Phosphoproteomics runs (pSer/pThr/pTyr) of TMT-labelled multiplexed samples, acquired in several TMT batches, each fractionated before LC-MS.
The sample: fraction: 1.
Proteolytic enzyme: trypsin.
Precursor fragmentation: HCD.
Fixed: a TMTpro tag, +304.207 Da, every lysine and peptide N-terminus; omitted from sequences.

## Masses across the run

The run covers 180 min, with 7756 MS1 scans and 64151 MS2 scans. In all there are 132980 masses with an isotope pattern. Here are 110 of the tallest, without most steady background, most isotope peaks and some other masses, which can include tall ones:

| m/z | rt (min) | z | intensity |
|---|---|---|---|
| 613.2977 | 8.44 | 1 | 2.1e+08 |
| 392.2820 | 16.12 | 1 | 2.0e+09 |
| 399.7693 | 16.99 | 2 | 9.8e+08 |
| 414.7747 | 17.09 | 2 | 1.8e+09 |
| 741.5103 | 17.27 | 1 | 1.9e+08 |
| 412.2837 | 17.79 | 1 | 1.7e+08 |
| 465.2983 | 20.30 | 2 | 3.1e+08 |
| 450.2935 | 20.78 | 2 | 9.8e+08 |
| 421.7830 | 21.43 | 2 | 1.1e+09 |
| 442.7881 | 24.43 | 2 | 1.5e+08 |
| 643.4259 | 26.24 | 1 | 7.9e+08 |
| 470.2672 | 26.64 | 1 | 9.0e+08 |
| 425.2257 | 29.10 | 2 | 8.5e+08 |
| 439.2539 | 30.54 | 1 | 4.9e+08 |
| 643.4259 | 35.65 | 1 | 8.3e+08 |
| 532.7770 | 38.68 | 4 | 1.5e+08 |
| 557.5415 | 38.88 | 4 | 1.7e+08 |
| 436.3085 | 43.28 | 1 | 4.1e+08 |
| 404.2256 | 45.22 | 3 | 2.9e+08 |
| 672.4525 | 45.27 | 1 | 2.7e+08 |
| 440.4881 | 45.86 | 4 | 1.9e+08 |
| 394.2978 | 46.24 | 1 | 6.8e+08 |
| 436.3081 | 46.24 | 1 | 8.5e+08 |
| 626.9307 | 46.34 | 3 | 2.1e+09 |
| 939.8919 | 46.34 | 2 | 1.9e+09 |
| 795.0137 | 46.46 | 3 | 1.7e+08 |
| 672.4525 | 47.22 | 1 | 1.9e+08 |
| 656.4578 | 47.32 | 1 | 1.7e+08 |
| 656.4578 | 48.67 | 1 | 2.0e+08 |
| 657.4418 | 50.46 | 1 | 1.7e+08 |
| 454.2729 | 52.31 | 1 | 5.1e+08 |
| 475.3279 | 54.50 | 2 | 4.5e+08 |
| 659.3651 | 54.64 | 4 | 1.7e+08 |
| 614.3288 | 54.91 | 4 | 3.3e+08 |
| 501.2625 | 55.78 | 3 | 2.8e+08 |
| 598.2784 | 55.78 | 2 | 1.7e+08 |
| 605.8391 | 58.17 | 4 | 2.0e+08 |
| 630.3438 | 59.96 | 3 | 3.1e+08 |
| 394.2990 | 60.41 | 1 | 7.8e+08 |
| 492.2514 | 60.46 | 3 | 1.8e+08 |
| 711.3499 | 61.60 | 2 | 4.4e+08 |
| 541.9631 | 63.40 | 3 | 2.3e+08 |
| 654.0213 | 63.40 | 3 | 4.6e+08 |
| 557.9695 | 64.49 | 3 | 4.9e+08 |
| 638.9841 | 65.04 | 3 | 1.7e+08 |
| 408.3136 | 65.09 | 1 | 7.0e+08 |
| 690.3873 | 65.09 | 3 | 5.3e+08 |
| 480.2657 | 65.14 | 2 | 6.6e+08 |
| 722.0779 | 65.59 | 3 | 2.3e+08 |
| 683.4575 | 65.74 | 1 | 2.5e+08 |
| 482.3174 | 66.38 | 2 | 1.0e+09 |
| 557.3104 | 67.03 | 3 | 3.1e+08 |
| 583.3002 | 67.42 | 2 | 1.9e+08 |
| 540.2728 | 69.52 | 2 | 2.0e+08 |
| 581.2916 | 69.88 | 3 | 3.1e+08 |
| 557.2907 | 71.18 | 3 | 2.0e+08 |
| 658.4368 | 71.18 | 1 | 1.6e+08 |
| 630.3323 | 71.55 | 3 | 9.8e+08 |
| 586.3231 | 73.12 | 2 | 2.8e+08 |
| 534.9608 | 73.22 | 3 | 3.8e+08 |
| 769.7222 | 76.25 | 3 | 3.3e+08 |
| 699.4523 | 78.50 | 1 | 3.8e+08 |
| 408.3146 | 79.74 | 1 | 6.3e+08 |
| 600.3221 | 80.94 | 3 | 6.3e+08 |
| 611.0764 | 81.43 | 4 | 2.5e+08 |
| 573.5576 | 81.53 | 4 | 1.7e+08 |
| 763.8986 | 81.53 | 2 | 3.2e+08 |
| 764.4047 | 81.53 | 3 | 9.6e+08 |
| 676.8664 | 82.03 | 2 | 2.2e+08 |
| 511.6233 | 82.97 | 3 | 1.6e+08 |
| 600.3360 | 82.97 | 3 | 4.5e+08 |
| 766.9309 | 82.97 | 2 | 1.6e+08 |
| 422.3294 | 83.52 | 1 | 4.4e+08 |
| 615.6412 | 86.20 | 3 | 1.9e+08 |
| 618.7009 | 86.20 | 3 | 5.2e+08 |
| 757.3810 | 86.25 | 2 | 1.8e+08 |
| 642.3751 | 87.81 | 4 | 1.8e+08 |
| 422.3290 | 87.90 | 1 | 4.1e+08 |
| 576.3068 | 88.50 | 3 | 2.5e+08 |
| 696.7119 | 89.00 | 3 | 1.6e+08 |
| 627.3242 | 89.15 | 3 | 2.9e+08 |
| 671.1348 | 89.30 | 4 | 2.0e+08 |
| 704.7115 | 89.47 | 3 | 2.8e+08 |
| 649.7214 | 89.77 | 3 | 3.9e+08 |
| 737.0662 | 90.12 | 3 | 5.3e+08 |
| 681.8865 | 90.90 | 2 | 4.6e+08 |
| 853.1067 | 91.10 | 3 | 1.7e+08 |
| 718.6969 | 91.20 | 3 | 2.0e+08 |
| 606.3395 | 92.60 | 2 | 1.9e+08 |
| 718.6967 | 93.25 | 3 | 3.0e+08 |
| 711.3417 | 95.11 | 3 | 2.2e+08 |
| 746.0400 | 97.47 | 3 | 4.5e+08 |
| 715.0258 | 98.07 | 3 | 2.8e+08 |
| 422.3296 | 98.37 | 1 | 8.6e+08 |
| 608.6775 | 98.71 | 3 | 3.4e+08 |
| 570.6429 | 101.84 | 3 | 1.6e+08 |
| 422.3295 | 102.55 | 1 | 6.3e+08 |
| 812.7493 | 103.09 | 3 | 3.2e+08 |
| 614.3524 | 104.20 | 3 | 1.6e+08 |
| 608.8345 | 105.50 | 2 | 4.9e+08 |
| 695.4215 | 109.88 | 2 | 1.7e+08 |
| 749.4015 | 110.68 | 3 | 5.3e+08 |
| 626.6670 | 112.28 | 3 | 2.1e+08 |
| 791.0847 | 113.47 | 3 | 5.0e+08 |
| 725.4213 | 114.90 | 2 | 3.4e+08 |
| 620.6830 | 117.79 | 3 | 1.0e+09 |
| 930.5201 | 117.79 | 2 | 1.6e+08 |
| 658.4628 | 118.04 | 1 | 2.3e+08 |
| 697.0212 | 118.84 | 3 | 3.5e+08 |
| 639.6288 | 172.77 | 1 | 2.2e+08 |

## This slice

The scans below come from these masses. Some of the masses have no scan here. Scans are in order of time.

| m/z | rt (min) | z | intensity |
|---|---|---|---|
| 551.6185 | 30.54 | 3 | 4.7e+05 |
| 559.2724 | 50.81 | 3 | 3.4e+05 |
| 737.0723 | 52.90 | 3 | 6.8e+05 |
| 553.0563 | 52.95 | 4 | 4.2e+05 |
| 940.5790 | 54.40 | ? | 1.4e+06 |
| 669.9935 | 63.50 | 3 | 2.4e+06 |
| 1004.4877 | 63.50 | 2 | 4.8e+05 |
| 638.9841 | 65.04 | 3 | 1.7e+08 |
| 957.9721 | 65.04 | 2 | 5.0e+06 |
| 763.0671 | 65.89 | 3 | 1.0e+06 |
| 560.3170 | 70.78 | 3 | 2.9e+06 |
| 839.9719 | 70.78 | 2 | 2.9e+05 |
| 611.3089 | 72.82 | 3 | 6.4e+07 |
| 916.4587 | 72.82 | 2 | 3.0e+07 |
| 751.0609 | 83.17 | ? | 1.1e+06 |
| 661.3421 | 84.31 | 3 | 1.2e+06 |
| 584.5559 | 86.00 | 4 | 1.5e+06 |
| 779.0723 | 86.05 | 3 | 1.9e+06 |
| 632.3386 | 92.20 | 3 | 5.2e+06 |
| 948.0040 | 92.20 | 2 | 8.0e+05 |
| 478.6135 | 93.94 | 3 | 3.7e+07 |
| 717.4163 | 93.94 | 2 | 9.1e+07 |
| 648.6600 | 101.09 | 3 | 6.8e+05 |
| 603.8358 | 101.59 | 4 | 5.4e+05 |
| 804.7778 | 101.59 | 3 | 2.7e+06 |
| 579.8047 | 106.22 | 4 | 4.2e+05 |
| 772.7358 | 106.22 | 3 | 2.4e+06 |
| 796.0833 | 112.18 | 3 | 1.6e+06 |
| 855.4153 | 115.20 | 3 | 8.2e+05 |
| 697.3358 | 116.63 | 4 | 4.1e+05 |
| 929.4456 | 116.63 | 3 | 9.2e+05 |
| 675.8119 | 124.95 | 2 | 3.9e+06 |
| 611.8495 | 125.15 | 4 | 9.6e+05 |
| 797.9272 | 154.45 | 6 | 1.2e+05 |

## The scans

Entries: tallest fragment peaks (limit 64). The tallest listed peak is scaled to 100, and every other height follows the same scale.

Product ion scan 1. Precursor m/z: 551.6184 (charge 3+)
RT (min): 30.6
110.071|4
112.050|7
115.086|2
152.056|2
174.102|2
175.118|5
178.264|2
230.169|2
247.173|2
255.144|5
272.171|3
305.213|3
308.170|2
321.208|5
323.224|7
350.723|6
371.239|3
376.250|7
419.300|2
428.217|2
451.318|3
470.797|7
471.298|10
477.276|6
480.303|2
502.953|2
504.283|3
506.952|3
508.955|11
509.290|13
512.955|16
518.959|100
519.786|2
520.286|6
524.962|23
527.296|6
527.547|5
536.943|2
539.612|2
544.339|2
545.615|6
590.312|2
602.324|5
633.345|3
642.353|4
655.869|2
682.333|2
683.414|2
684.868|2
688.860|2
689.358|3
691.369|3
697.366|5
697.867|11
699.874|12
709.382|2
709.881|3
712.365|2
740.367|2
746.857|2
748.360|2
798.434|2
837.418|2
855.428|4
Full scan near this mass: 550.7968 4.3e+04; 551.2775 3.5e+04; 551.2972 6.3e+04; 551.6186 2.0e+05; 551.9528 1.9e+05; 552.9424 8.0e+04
Annotation: {"y1": 175.118, "y2": 272.171, "y6": 602.324, "y7": 689.358, "b1": 376.250, "b3": 544.339, "b4 2+": 350.723, "y2-NH3": 255.144, "y9-H3PO4": 855.428, "y9-H3PO4 2+": 428.217, "y12-H3PO4 2+": 590.312, "b4-NH3": 683.414, "b7-H3PO4 2+": 477.276, "b11-H3PO4 2+": 642.353, "b11-H2O 2+": 682.333, "precursor-H3PO4 3+": 518.959, "precursor-H2O 3+": 545.615, "tag ion": 305.213}
Matches:
1. APARPS[+79.9663]SASATPR (moderate)
2. APARPSS[+79.9663]ASATPR (very weak)

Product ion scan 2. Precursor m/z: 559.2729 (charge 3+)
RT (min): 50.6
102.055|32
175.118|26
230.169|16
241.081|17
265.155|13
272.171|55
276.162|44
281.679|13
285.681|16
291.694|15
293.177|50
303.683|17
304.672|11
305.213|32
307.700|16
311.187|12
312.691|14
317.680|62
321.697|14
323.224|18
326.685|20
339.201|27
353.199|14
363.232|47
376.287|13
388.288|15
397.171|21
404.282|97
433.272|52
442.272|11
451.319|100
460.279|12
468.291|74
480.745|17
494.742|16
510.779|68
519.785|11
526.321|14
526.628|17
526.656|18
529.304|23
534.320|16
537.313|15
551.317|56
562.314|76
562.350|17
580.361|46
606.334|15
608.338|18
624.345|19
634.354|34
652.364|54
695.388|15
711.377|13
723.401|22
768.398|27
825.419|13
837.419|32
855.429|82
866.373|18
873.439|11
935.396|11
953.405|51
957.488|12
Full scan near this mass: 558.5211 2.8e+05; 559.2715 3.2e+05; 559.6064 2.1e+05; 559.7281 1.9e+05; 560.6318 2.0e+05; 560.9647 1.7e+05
Annotation: {"y1": 175.118, "y2": 272.171, "y4": 468.291, "y8": 866.373, "y9": 953.405, "b1": 404.282, "b2": 551.317, "b3": 652.364, "b4": 723.401, "y5-H3PO4": 537.313, "y6-H3PO4": 624.345, "y7-H3PO4": 711.377, "y8-H3PO4": 768.398, "y9-H3PO4": 855.429, "y9-H2O": 935.396, "b3-H2O": 634.354, "a1": 376.287, "tag ion": 305.213}
Matches:
1. VM[+15.9949]TASGSSS[+79.9663]PVPR (strong)

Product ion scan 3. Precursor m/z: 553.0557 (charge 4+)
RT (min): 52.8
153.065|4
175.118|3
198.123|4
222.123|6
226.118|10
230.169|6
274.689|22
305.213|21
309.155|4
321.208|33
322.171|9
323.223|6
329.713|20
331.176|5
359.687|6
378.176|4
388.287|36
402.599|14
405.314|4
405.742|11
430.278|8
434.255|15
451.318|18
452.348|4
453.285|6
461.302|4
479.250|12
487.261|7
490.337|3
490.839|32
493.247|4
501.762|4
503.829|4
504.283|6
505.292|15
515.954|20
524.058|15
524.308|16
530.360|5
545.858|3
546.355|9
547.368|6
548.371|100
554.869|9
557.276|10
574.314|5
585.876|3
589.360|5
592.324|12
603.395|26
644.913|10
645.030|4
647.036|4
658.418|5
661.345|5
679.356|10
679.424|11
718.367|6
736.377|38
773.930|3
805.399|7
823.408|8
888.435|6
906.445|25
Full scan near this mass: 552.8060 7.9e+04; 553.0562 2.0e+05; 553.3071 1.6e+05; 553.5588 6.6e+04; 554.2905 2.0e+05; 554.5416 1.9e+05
Annotation: {"y1": 451.318, "y2": 548.371, "y2 2+": 274.689, "y3 2+": 490.839, "y4 2+": 554.869, "y5 2+": 603.395, "y5 3+": 402.599, "b1": 434.255, "b2": 505.292, "b3": 592.324, "b4": 679.356, "b5": 736.377, "b6": 823.408, "y2-H2O": 530.360, "y4-NH3 2+": 546.355, "y6-H3PO4 2+": 644.913, "b3-H2O": 574.314, "b4-H2O": 661.345, "b5-H2O": 718.367, "b6-H2O": 805.399, "b7-H3PO4": 906.445, "int. PQ-CO": 198.123, "int. PQ": 226.118, "int. PQK": 658.418, "tag ion": 305.213}
Matches:
1. EASSGST[+79.9663]PQKPK (very strong)

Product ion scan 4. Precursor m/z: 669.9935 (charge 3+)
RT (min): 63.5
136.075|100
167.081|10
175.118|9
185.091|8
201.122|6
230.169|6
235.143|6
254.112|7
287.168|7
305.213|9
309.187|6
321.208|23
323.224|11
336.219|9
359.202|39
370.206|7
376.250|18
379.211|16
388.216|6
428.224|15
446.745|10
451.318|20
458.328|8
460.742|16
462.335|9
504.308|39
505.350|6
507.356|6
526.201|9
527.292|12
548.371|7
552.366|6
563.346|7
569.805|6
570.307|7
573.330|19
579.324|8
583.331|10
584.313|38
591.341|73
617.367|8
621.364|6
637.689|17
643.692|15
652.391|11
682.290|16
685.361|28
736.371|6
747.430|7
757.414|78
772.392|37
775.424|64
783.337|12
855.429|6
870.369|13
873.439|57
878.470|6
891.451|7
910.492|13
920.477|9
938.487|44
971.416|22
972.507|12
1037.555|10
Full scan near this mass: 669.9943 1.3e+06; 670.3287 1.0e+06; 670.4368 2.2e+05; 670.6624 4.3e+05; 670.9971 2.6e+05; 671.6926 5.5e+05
Annotation: {"y1": 175.118, "y3": 359.202, "y4": 526.201, "y6": 682.290, "y7": 783.337, "y8": 870.369, "y9": 971.416, "b1": 376.250, "b2": 504.308, "b3": 591.341, "b5": 775.424, "b6": 938.487, "b7": 1037.555, "y4-H3PO4": 428.224, "y5-H3PO4": 527.292, "y6-H3PO4": 584.313, "y7-H3PO4": 685.361, "y8-H3PO4": 772.392, "y9-H3PO4": 873.439, "y10-H3PO4": 972.507, "b3-H2O": 573.330, "b5-H2O": 757.414, "b6-H2O": 920.477, "a3": 563.346, "a5": 747.430, "a6": 910.492, "int. SP-H2O": 167.081, "int. SP": 185.091, "int. VT": 201.122, "immonium Y": 136.075, "tag ion": 305.213}
Matches:
1. AQSPSYVTSTGVS[+79.9663]PSR (very strong)

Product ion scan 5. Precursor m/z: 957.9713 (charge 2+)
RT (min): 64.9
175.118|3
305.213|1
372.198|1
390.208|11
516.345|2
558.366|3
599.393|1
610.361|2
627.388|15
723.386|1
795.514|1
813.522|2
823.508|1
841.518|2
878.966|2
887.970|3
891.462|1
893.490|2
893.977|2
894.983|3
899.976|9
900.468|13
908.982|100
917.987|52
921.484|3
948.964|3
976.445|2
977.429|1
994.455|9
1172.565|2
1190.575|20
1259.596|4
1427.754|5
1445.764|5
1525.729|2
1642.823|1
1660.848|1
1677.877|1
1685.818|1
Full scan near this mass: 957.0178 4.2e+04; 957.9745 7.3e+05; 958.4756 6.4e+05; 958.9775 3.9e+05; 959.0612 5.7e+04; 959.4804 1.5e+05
Annotation: {"y1": 175.118, "y3": 390.208, "y9": 994.455, "y11": 1190.575, "b2": 558.366, "b5": 921.484, "b11": 1525.729, "y3-H2O": 372.198, "y9-H2O": 976.445, "y9-NH3": 977.429, "y11-H2O": 1172.565, "y12-H3PO4": 1259.596, "b3-H3PO4": 627.388, "b5-H3PO4": 823.508, "b11-H3PO4": 1427.754, "a5": 893.490, "precursor-H3PO4 2+": 908.982, "precursor-H2O 2+": 948.964, "tag ion": 305.213}
Matches:
1. PRS[+79.9663]PVPSAFSDQSR (strong)

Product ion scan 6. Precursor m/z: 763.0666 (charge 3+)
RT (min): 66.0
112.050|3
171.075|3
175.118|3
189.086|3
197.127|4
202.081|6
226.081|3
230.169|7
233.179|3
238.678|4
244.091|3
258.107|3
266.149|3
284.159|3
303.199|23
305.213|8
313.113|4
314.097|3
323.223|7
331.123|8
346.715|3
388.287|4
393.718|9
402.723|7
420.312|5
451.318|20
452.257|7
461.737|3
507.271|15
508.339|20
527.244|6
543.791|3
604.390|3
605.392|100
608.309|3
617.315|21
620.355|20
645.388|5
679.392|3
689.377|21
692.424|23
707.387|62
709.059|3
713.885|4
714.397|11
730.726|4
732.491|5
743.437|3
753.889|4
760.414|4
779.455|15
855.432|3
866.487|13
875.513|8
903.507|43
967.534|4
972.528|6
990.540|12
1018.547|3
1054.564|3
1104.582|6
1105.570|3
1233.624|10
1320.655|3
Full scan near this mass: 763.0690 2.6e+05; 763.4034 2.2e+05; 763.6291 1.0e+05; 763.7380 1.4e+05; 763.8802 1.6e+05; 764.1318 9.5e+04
Annotation: {"y1": 451.318, "y2": 508.339, "y3": 605.392, "y3 2+": 303.199, "y4": 692.424, "y4 2+": 346.715, "y5": 779.455, "y6": 866.487, "y7": 967.534, "y8": 1054.564, "b2": 507.271, "b3": 620.355, "b4": 707.387, "b6": 903.507, "b7": 990.540, "b8": 1104.582, "b9": 1233.624, "b10": 1320.655, "b4-H2O": 689.377, "b7-H2O": 972.528, "a4": 679.392, "a6": 875.513, "int. ST-H2O": 171.075, "int. ST": 189.086, "int. PV": 197.127, "int. SN": 202.081, "int. NE-H2O": 226.081, "int. NE": 244.091, "int. SPV-H2O": 266.149, "int. SPV": 284.159, "int. SNE-H2O": 313.113, "int. SNE": 331.123, "int. PVSNE": 527.244, "tag ion": 305.213}
Matches:
1. SDISPVSNESTSSSPGK (very strong)

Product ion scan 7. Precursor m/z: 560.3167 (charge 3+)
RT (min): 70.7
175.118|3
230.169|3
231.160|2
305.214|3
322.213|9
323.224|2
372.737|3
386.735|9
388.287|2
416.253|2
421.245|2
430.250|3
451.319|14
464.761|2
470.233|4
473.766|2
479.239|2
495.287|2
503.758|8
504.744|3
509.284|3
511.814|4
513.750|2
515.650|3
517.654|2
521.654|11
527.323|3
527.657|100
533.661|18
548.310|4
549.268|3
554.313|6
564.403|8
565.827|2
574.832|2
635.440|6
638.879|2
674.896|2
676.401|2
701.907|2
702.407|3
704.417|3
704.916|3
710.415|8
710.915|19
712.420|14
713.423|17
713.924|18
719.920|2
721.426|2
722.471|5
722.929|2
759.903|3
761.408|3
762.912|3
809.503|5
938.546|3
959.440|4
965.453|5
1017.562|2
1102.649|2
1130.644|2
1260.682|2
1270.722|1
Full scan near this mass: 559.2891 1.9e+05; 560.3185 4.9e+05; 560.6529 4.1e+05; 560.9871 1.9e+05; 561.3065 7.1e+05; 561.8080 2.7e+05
Annotation: {"y1": 451.319, "y2": 564.403, "y3": 635.440, "y4": 722.471, "y5": 809.503, "y6": 938.546, "b1 2+": 231.160, "b5 2+": 479.239, "b3-H3PO4 2+": 322.213, "b4-H3PO4 2+": 386.735, "b5-H3PO4 2+": 430.250, "b5-H2O 2+": 470.233, "b6-H3PO4 2+": 473.766, "b6-H2O 2+": 513.750, "b7-H3PO4": 1017.562, "b7-H3PO4 2+": 509.284, "b7-H2O 2+": 549.268, "b8-H3PO4": 1130.644, "b8-H3PO4 2+": 565.827, "precursor-H3PO4 3+": 527.657, "precursor-H2O 3+": 554.313, "tag ion": 305.214}
Matches:
1. RLS[+79.9663]ESSALK (very strong)

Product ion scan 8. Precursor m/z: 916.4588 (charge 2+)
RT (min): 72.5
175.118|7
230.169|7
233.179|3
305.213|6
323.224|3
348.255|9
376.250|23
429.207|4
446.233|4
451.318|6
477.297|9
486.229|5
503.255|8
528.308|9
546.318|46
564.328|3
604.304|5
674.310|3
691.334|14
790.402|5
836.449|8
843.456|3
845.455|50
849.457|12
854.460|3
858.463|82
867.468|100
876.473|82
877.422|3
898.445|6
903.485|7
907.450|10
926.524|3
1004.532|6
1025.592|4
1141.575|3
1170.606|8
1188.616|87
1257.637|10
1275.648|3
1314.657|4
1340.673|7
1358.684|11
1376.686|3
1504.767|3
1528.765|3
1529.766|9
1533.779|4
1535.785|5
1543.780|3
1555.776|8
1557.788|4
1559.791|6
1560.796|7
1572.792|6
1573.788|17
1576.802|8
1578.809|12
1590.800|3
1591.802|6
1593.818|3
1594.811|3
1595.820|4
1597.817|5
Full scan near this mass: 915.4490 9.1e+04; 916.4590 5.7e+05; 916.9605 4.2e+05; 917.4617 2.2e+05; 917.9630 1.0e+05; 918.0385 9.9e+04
Annotation: {"y1": 175.118, "y4": 446.233, "y5": 503.255, "y6": 604.304, "y7": 691.334, "y8": 790.402, "y9": 903.485, "y10": 1004.532, "y12": 1188.616, "b1": 376.250, "b2": 477.297, "b8": 1141.575, "y4-NH3": 429.207, "y5-NH3": 486.229, "y7-NH3": 674.310, "y12-H2O": 1170.606, "y13-H3PO4": 1257.637, "y14-H3PO4": 1358.684, "b3-H3PO4": 546.318, "a1": 348.255, "precursor-H3PO4 2+": 867.468, "precursor-H2O 2+": 907.450, "tag ion": 305.213}
Matches:
1. ATS[+79.9663]PSTLVSTGPSSR (strong)
2. ATSPS[+79.9663]TLVSTGPSSR (very weak)

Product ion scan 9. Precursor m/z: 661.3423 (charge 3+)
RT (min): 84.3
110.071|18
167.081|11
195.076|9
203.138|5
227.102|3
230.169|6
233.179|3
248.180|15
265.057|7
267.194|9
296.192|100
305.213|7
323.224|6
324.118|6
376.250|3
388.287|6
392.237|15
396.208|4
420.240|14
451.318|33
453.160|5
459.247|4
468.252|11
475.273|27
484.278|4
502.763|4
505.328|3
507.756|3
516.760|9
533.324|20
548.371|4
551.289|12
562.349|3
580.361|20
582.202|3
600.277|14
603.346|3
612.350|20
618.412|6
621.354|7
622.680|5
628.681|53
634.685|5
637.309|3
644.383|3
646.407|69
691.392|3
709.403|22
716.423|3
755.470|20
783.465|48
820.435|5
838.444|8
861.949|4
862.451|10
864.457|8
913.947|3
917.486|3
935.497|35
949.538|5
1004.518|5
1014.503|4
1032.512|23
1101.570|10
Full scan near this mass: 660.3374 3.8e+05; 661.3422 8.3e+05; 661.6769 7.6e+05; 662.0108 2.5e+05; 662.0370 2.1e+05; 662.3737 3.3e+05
Annotation: {"y1": 451.318, "y2": 580.361, "y3": 709.403, "y4": 838.444, "y5": 935.497, "y5 2+": 468.252, "y7 2+": 600.277, "b1": 420.240, "b2": 533.324, "b3": 646.407, "b4": 783.465, "b4 2+": 392.237, "b8 2+": 637.309, "y2-H2O": 562.349, "y3-H2O": 691.392, "y4-H2O": 820.435, "y5-H2O": 917.486, "y5-H2O 2+": 459.247, "y6-H3PO4": 1004.518, "y6-H3PO4 2+": 502.763, "y7-H3PO4": 1101.570, "y7-H3PO4 2+": 551.289, "b6-H3PO4": 949.538, "b6-H3PO4 2+": 475.273, "a2": 505.328, "a3": 618.412, "a4": 755.470, "precursor-H3PO4 3+": 628.681, "int. PE": 227.102, "int. PS[+79.9663]": 265.057, "immonium H": 110.071, "tag ion": 305.213}
Matches:
1. DLLHPS[+79.9663]PEEEK (very strong)

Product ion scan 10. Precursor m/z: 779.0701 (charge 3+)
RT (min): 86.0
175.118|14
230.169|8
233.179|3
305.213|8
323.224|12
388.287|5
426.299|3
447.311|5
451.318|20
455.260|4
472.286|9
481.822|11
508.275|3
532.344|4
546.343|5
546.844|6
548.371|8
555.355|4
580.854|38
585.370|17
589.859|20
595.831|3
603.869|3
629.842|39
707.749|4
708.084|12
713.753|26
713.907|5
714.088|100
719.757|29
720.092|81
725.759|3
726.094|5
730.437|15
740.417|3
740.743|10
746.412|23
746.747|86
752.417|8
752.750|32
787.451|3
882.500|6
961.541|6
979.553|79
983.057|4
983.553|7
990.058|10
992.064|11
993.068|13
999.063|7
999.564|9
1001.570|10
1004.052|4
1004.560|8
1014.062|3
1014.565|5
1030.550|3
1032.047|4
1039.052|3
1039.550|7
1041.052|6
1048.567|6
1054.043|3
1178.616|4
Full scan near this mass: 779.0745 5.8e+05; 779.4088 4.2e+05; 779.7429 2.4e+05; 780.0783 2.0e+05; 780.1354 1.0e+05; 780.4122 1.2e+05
Annotation: {"y1": 175.118, "y4": 472.286, "y5": 585.370, "y8": 882.500, "y9": 979.553, "b2 2+": 447.311, "y4-NH3": 455.260, "y9-H2O": 961.541, "y10-H3PO4": 1048.567, "b3-H3PO4 2+": 481.822, "b4-H3PO4 2+": 546.343, "b5-H3PO4 2+": 629.842, "precursor-H3PO4 3+": 746.412, "int. PPAEL": 508.275, "tag ion": 305.213, "b4-H3PO4 2+ M+1": 546.844}
Matches:
1. KRS[+79.9663]ES[+79.9663]PPAELPSLR (very strong)

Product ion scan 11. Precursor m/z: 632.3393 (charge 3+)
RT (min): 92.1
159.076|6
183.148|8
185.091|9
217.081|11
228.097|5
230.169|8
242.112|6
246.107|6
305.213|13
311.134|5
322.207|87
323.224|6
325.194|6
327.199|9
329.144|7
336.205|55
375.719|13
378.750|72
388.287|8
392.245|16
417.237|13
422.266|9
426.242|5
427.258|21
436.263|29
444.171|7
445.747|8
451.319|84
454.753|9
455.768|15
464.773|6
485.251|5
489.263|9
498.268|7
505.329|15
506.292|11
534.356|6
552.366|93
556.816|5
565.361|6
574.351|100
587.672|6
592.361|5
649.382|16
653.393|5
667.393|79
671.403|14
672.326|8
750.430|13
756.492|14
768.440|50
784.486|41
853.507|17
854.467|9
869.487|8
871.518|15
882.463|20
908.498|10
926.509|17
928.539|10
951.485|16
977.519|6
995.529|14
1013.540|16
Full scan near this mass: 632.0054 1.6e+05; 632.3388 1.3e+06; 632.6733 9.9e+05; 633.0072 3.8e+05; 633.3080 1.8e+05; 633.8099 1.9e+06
Annotation: {"y1": 451.319, "y2": 552.366, "y3": 667.393, "y4": 768.440, "y5": 869.487, "y6": 926.509, "y7": 1013.540, "b1": 392.245, "b2": 505.329, "b3": 672.326, "b5": 882.463, "y2-H2O": 534.356, "y3-H2O": 649.382, "y3-H2O 2+": 325.194, "y4-H2O": 750.430, "y4-H2O 2+": 375.719, "y5-H2O 2+": 426.242, "y6-H2O": 908.498, "y6-H2O 2+": 454.753, "y7-H2O": 995.529, "y7-H2O 2+": 498.268, "b3-H3PO4": 574.351, "b4-H3PO4": 671.403, "b5-H3PO4": 784.486, "b6-H3PO4": 871.518, "b6-H2O": 951.485, "b7-H3PO4": 928.539, "a5": 854.467, "int. GT": 159.076, "int. TD": 217.081, "int. SGT-H2O": 228.097, "int. SGT": 246.107, "tag ion": 305.213}
Matches:
1. SLS[+79.9663]PLSGTTDTK (very strong)

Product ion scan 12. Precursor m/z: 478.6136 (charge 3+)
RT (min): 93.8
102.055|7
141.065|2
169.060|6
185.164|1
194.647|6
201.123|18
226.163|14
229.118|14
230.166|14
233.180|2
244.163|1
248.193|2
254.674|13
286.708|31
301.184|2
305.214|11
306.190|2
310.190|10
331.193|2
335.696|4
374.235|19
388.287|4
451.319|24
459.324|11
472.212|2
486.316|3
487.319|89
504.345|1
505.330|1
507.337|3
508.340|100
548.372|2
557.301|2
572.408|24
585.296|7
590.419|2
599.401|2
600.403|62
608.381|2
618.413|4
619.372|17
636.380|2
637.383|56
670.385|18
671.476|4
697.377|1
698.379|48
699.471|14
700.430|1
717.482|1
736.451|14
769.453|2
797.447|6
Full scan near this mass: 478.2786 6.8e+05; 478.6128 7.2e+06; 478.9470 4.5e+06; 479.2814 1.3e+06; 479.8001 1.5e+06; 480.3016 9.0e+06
Annotation: {"y1": 451.319, "y1 2+": 226.163, "y2": 508.340, "y2 2+": 254.674, "y3": 637.383, "y4": 736.451, "b1": 472.212, "b2": 585.296, "b3": 698.379, "b4": 797.447, "y3-H2O": 619.372, "y3-H2O 2+": 310.190, "b2-H3PO4": 487.319, "b3-H3PO4": 600.403, "b4-H3PO4": 699.471, "a2": 557.301, "a3": 670.385, "a4": 769.453, "int. VE-CO": 201.123, "int. VE": 229.118, "immonium E": 102.055, "tag ion": 305.214}
Matches:
1. S[+79.9663]LIVEGK (strong)

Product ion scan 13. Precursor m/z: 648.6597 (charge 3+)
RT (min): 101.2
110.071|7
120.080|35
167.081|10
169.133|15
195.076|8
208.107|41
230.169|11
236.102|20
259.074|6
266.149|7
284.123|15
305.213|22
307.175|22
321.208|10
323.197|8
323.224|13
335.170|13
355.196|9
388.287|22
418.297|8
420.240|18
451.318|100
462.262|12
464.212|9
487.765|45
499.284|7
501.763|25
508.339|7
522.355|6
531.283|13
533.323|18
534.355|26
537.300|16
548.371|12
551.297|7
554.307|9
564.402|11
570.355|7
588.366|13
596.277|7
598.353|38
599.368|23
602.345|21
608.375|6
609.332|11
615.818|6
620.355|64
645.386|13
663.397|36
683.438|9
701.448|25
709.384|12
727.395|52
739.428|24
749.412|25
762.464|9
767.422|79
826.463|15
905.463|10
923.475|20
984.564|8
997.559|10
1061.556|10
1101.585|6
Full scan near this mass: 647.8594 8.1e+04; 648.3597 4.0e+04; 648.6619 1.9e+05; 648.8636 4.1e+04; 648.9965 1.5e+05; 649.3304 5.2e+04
Annotation: {"y1": 451.318, "y2": 598.353, "y3": 727.395, "y4": 826.463, "y5 2+": 462.262, "b1": 420.240, "b2": 533.323, "b3": 620.355, "b4": 767.422, "y2-CH4SO": 534.355, "y3-CH4SO": 663.397, "y3-H2O": 709.384, "y3-H2O 2+": 355.196, "y4-CH4SO": 762.464, "b3-H2O": 602.345, "b4-H2O": 749.412, "b6-H3PO4": 923.475, "a4": 739.428, "immonium F": 120.080, "tag ion": 305.213}
Matches:
1. DLSFSS[+79.9663]PVEM[+15.9949]K (strong)
2. DLSFS[+79.9663]SPVEM[+15.9949]K (very weak)

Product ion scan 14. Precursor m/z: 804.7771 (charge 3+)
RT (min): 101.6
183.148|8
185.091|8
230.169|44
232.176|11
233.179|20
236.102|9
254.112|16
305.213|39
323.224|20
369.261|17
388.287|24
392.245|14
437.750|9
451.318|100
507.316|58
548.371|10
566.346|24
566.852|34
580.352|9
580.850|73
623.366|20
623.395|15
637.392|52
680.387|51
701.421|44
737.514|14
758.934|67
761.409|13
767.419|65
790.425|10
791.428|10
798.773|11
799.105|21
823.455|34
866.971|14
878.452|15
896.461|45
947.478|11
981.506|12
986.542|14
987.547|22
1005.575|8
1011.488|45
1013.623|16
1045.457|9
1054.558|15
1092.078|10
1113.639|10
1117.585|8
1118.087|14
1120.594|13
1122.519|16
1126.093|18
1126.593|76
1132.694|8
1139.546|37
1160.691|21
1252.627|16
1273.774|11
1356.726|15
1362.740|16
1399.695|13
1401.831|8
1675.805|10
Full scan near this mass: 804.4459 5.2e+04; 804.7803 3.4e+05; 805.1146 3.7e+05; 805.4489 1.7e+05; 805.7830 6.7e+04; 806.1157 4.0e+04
Annotation: {"y1": 451.318, "y2": 566.346, "y3": 623.366, "y4": 680.387, "y5": 767.419, "y6": 896.461, "y7": 1011.488, "y8": 1139.546, "y9": 1252.627, "y10": 1399.695, "y12": 1675.805, "b1": 737.514, "b1 2+": 369.261, "b3": 1013.623, "b3 2+": 507.316, "b4": 1160.691, "b4 2+": 580.850, "b5": 1273.774, "b5 2+": 637.392, "b6": 1401.831, "b6 2+": 701.421, "b7 2+": 758.934, "b8 2+": 823.455, "b9 2+": 866.971, "b12 2+": 981.506, "y6-H2O": 878.452, "y8-NH3": 1122.519, "a4": 1132.694, "precursor-H2O 3+": 798.773, "precursor-NH3 3+": 799.105, "tag ion": 305.213}
Matches:
1. KFEFIQDESGGDK (very strong)

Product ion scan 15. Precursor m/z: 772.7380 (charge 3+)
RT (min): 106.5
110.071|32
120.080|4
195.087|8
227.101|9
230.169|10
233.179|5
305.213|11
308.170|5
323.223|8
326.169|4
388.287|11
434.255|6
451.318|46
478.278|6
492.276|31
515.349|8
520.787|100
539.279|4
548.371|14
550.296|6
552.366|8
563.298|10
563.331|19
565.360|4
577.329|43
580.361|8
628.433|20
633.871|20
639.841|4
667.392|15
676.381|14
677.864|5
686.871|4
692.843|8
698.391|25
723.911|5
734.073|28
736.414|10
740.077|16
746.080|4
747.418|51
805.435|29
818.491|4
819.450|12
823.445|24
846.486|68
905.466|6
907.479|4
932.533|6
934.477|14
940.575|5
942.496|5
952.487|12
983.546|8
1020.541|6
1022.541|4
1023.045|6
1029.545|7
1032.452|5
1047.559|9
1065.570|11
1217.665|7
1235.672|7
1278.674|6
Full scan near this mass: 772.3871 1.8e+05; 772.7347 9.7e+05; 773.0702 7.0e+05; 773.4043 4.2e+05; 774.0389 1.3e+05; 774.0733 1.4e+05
Annotation: {"y1": 451.318, "y2": 580.361, "y3": 667.392, "b1": 434.255, "b2": 563.298, "b3": 676.381, "b4": 747.418, "b5": 846.486, "b6": 983.546, "b6 2+": 492.276, "b7 2+": 520.787, "b8 2+": 577.329, "b9 2+": 633.871, "b10 2+": 698.391, "y2-NH3": 563.331, "y4-H3PO4": 736.414, "y5-H3PO4": 823.445, "y6-H3PO4": 952.487, "y6-H2O": 1032.452, "y7-H3PO4": 1065.570, "y9-H3PO4": 1235.672, "y10-H3PO4 2+": 686.871, "a5": 818.491, "precursor-H3PO4 3+": 740.077, "int. HG": 195.087, "int. AVH": 308.170, "immonium H": 110.071, "tag ion": 305.213}
Matches:
1. EELAVHGLLESS[+79.9663]SEK (strong)

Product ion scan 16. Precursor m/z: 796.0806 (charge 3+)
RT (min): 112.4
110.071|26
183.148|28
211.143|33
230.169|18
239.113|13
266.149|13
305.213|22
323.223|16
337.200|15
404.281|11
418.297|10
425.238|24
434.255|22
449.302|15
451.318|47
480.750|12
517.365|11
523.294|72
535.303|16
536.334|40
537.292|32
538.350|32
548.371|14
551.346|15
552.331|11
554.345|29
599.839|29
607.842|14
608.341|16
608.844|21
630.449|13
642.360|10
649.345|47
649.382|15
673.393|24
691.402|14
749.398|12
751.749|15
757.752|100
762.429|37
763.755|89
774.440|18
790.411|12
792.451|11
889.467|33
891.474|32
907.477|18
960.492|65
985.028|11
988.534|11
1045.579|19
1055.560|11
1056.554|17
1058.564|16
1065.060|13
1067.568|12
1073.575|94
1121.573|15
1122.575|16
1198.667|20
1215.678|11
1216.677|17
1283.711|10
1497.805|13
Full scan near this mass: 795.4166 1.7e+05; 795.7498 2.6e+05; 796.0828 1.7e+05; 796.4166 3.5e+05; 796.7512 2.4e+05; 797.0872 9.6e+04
Annotation: none
Matches: no reliable match

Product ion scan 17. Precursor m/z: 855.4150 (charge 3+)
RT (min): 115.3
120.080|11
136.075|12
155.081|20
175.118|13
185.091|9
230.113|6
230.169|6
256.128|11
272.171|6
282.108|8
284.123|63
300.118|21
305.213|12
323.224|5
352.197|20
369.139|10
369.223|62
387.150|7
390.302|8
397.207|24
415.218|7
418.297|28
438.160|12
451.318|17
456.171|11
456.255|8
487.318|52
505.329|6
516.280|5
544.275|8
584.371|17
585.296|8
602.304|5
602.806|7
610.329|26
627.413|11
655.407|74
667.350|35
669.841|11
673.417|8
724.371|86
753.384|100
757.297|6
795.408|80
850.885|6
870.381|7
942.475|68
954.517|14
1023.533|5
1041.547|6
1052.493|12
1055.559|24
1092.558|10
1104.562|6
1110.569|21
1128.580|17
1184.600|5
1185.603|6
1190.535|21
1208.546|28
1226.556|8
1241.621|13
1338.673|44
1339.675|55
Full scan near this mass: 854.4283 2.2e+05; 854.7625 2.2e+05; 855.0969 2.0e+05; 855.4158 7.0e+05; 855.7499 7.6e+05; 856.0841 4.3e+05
Annotation: {"y1": 175.118, "y2": 272.171, "y3": 369.223, "y4": 456.255, "y6": 610.329, "y7": 667.350, "y8": 724.371, "y9": 795.408, "y10": 942.475, "y11": 1055.559, "y12": 1184.600, "y13": 1241.621, "y14": 1338.673, "y14 2+": 669.841, "b1": 418.297, "b2": 585.296, "b4": 753.384, "b7": 1052.493, "b9": 1226.556, "y3-NH3": 352.197, "b2-H3PO4": 487.318, "b3-H3PO4": 584.371, "b4-H3PO4": 655.407, "b7-H3PO4": 954.517, "b8-H3PO4": 1041.547, "b9-H3PO4": 1128.580, "b9-H2O": 1208.546, "a1": 390.302, "int. PG": 155.081, "int. PS": 185.091, "int. APS": 256.128, "int. PSD-H2O": 282.108, "int. PGE": 284.123, "int. PSD": 300.118, "int. PSDS": 387.150, "int. PGEL": 397.207, "int. PGELF": 544.275, "immonium F": 120.080, "tag ion": 305.213, "y12 M+1": 1185.603, "y14 M+1": 1339.675}
Matches:
1. IS[+79.9663]PAPSDSSPGELFAGGPGSPPR (very strong)

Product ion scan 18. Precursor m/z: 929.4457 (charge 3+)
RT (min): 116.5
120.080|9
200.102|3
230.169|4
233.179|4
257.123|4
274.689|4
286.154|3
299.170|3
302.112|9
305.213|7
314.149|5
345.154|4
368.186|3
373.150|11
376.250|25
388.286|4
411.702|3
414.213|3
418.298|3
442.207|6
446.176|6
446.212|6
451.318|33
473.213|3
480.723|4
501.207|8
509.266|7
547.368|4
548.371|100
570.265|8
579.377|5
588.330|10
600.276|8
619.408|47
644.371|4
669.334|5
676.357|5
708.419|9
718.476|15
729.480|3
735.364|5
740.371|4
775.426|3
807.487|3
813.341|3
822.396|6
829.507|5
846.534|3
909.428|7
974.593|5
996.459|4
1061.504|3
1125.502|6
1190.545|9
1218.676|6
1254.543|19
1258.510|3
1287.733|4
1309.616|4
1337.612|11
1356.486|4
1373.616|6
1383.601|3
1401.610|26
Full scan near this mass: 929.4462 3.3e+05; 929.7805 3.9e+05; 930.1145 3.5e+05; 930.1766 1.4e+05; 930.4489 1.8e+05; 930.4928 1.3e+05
Annotation: {"y1": 451.318, "y2": 548.371, "y2 2+": 274.689, "y3": 619.408, "y4": 718.476, "y5": 846.534, "y7": 974.593, "b1": 376.250, "b3": 588.330, "b4": 735.364, "b5": 822.396, "b6": 909.428, "b7": 996.459, "b8": 1125.502, "b9": 1254.543, "b10": 1401.610, "y5-NH3": 829.507, "y10-H3PO4": 1287.733, "y10-H3PO4 2+": 644.371, "b8-CH4SO": 1061.504, "b9-CH4SO": 1190.545, "b10-CH4SO": 1337.612, "b10-H2O": 1383.601, "a10": 1373.616, "int. AQ": 200.102, "int. GAQ": 257.123, "int. AQV": 299.170, "immonium F": 120.080, "tag ion": 305.213}
Matches:
1. APDM[+15.9949]SSSEEFPS[+79.9663]FGAQVAPK (very strong)

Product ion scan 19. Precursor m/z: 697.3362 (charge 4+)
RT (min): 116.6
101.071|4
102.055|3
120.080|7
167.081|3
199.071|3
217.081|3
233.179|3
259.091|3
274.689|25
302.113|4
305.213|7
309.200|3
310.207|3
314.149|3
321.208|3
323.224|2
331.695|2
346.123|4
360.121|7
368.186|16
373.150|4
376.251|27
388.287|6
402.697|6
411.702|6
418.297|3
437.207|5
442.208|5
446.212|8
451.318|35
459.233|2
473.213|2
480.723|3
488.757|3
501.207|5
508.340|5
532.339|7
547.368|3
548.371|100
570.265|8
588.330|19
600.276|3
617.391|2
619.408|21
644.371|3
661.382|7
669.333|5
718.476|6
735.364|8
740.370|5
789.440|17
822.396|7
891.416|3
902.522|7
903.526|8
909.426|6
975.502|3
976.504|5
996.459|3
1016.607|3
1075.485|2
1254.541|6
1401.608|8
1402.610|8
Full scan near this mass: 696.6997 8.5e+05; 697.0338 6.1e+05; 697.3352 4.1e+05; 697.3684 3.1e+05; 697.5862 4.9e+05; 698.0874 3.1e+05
The same neutral mass as scan 18, in a different charge state and at about the same time. The peaks in common include scan 18's b7, b9, b10, y1, y2, y2 2+, y3 and y4.
Annotation: {"y1": 451.318, "y2": 548.371, "y2 2+": 274.689, "y3": 619.408, "y3 2+": 310.207, "y4": 718.476, "b1": 376.251, "b3": 588.330, "b4": 735.364, "b5": 822.396, "b6": 909.426, "b7": 996.459, "b9": 1254.541, "b10": 1401.608, "y10-H3PO4 2+": 644.371, "b6-H2O": 891.416, "int. SE-H2O": 199.071, "int. SE": 217.081, "int. EE": 259.091, "int. SEE": 346.123, "int. PDM[+15.9949]": 360.121, "immonium Q": 101.071, "immonium E": 102.055, "immonium F": 120.080, "tag ion": 305.213, "b10 M+1": 1402.610}
Matches:
1. APDM[+15.9949]SSSEEFPS[+79.9663]FGAQVAPK (very strong)

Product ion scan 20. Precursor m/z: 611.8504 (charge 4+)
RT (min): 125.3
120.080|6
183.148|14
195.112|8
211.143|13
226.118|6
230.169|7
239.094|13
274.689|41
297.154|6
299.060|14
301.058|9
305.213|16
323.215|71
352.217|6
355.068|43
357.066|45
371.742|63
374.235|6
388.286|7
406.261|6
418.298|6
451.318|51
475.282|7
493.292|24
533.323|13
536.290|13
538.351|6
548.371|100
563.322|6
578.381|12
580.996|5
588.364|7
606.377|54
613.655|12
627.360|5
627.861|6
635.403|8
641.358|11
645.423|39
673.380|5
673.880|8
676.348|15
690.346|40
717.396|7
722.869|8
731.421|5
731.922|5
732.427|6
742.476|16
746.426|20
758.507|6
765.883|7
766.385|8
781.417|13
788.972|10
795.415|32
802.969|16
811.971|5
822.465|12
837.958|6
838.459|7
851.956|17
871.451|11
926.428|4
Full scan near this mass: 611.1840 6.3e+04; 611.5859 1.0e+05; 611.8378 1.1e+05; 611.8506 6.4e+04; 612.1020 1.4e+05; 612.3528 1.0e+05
Annotation: {"y1": 451.318, "y2": 548.371, "y2 2+": 274.689, "y3": 645.423, "y3 2+": 323.215, "y4": 742.476, "y4 2+": 371.742, "b1": 418.298, "b2": 533.323, "b9 2+": 690.346, "b11 2+": 795.415, "b12 2+": 851.956, "b7-H3PO4 2+": 536.290, "b9-H3PO4 2+": 641.358, "b11-H3PO4 2+": 746.426, "b12-H3PO4 2+": 802.969, "int. PI-CO": 183.148, "int. PP": 195.112, "int. PI": 211.143, "tag ion": 305.213}
Matches:
1. LDERPSS[+79.9663]PIPLLPPPK (moderate)
2. LDERPS[+79.9663]SPIPLLPPPK (very weak)

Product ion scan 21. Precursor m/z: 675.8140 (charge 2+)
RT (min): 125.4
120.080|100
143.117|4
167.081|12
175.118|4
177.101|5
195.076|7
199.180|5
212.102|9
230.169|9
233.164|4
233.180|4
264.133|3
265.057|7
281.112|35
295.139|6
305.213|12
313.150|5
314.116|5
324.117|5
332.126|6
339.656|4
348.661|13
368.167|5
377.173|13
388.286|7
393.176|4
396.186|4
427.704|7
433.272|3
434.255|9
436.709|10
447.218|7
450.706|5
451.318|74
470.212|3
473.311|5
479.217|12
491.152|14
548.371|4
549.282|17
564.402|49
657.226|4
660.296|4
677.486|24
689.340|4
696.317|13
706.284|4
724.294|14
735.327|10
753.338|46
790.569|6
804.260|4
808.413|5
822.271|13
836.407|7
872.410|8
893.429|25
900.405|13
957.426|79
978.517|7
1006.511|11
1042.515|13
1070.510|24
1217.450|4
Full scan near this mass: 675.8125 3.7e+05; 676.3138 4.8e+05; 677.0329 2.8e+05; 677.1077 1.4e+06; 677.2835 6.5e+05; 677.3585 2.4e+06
Annotation: {"y2": 281.112, "b1": 434.255, "b2": 549.282, "b3": 696.317, "b4": 753.338, "b5": 900.405, "b6": 957.426, "b7": 1070.510, "b4-CH4SO": 689.340, "b4-H2O": 735.327, "b5-CH4SO": 836.407, "b6-CH4SO": 893.429, "b7-CH4SO": 1006.511, "a5": 872.410, "a7": 1042.515, "immonium F": 120.080, "tag ion": 305.213}
Matches:
1. EDM[+15.9949]GFGLFD (very strong)

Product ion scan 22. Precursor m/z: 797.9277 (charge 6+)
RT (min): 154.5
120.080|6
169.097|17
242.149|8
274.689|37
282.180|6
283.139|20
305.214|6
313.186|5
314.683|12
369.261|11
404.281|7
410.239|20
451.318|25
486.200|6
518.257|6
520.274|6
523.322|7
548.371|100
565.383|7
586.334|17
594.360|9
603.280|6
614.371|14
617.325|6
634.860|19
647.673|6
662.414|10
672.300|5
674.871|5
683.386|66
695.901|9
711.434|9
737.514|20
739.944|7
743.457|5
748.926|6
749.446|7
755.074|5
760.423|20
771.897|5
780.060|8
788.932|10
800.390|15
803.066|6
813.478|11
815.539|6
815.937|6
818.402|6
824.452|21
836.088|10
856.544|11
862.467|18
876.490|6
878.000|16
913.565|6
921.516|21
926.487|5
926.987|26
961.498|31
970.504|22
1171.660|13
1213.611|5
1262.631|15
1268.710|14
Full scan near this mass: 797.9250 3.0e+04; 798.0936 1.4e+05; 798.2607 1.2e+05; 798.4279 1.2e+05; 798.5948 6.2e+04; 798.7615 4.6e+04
Annotation: {"y1": 451.318, "y2": 548.371, "y2 2+": 274.689, "y3": 662.414, "y4": 749.446, "y8": 1171.660, "y8 2+": 586.334, "y9": 1268.710, "y9 2+": 634.860, "y10 2+": 683.386, "y13 2+": 824.452, "b1": 737.514, "b1 2+": 369.261, "b5 2+": 614.371, "b6 2+": 695.901, "b7 2+": 760.423, "b8 2+": 788.932, "b9 2+": 862.467, "b10 2+": 926.987, "b11 2+": 970.504, "y10-NH3 2+": 674.871, "y13-NH3 2+": 815.937, "b5-H3PO4 2+": 565.383, "b7-H3PO4 2+": 711.434, "b8-H3PO4 2+": 739.944, "b9-H3PO4 2+": 813.478, "b10-H3PO4 2+": 878.000, "b11-H3PO4 2+": 921.516, "b11-H2O 2+": 961.498, "b17-H2O 2+": 1262.631, "int. PA": 169.097, "int. LQ": 242.149, "int. PAL": 282.180, "int. PAN": 283.139, "int. ALQ": 313.186, "int. PALQ": 410.239, "int. PPPPE": 518.257, "int. PPPEV": 520.274, "int. PALQL": 523.322, "int. PALQLA": 594.360, "int. PTM[+15.9949]ASV": 603.280, "int. PPPPEV": 617.325, "immonium F": 120.080, "tag ion": 305.214}
Matches:
1. KPS[+79.9663]LLYEGFESPTM[+15.9949]ASVPALQLAPANPPPPEVSNPK (strong)

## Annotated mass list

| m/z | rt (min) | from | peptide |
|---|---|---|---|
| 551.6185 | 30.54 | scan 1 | APARPS[+79.9663]SASATPR (site uncertain) |
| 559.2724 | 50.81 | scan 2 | VM[+15.9949]TASGSSS[+79.9663]PVPR |
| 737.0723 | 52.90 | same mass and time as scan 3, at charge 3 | EASSGST[+79.9663]PQKPK |
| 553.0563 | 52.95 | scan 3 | EASSGST[+79.9663]PQKPK |
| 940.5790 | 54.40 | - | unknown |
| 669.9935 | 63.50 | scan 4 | AQSPSYVTSTGVS[+79.9663]PSR |
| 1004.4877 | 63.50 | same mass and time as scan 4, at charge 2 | AQSPSYVTSTGVS[+79.9663]PSR |
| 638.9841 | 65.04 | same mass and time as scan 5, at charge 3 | PRS[+79.9663]PVPSAFSDQSR |
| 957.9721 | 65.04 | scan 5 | PRS[+79.9663]PVPSAFSDQSR |
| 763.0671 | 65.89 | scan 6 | SDISPVSNESTSSSPGK |
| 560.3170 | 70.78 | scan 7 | RLS[+79.9663]ESSALK |
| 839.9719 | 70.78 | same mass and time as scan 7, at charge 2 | RLS[+79.9663]ESSALK |
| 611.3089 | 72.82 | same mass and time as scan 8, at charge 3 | ATS[+79.9663]PSTLVSTGPSSR (site uncertain) |
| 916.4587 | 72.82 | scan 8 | ATS[+79.9663]PSTLVSTGPSSR (site uncertain) |
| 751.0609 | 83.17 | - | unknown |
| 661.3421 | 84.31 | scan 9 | DLLHPS[+79.9663]PEEEK |
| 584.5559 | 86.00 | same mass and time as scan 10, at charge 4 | KRS[+79.9663]ES[+79.9663]PPAELPSLR |
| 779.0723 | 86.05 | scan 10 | KRS[+79.9663]ES[+79.9663]PPAELPSLR |
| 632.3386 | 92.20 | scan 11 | SLS[+79.9663]PLSGTTDTK |
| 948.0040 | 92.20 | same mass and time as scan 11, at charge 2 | SLS[+79.9663]PLSGTTDTK |
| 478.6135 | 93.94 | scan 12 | S[+79.9663]LIVEGK |
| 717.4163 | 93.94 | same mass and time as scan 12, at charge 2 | S[+79.9663]LIVEGK |
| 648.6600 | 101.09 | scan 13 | DLSFSS[+79.9663]PVEM[+15.9949]K (site uncertain) |
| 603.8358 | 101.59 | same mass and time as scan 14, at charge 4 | KFEFIQDESGGDK |
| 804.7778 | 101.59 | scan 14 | KFEFIQDESGGDK |
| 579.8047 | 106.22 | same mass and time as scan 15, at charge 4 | EELAVHGLLESS[+79.9663]SEK |
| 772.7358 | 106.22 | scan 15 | EELAVHGLLESS[+79.9663]SEK |
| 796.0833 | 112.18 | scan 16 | unknown |
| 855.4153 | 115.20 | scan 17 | IS[+79.9663]PAPSDSSPGELFAGGPGSPPR |
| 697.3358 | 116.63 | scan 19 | APDM[+15.9949]SSSEEFPS[+79.9663]FGAQVAPK |
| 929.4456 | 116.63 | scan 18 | APDM[+15.9949]SSSEEFPS[+79.9663]FGAQVAPK |
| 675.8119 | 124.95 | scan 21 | EDM[+15.9949]GFGLFD |
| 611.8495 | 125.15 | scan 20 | LDERPSS[+79.9663]PIPLLPPPK (site uncertain) |
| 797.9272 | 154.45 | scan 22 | KPS[+79.9663]LLYEGFESPTM[+15.9949]ASVPALQLAPANPPPPEVSNPK |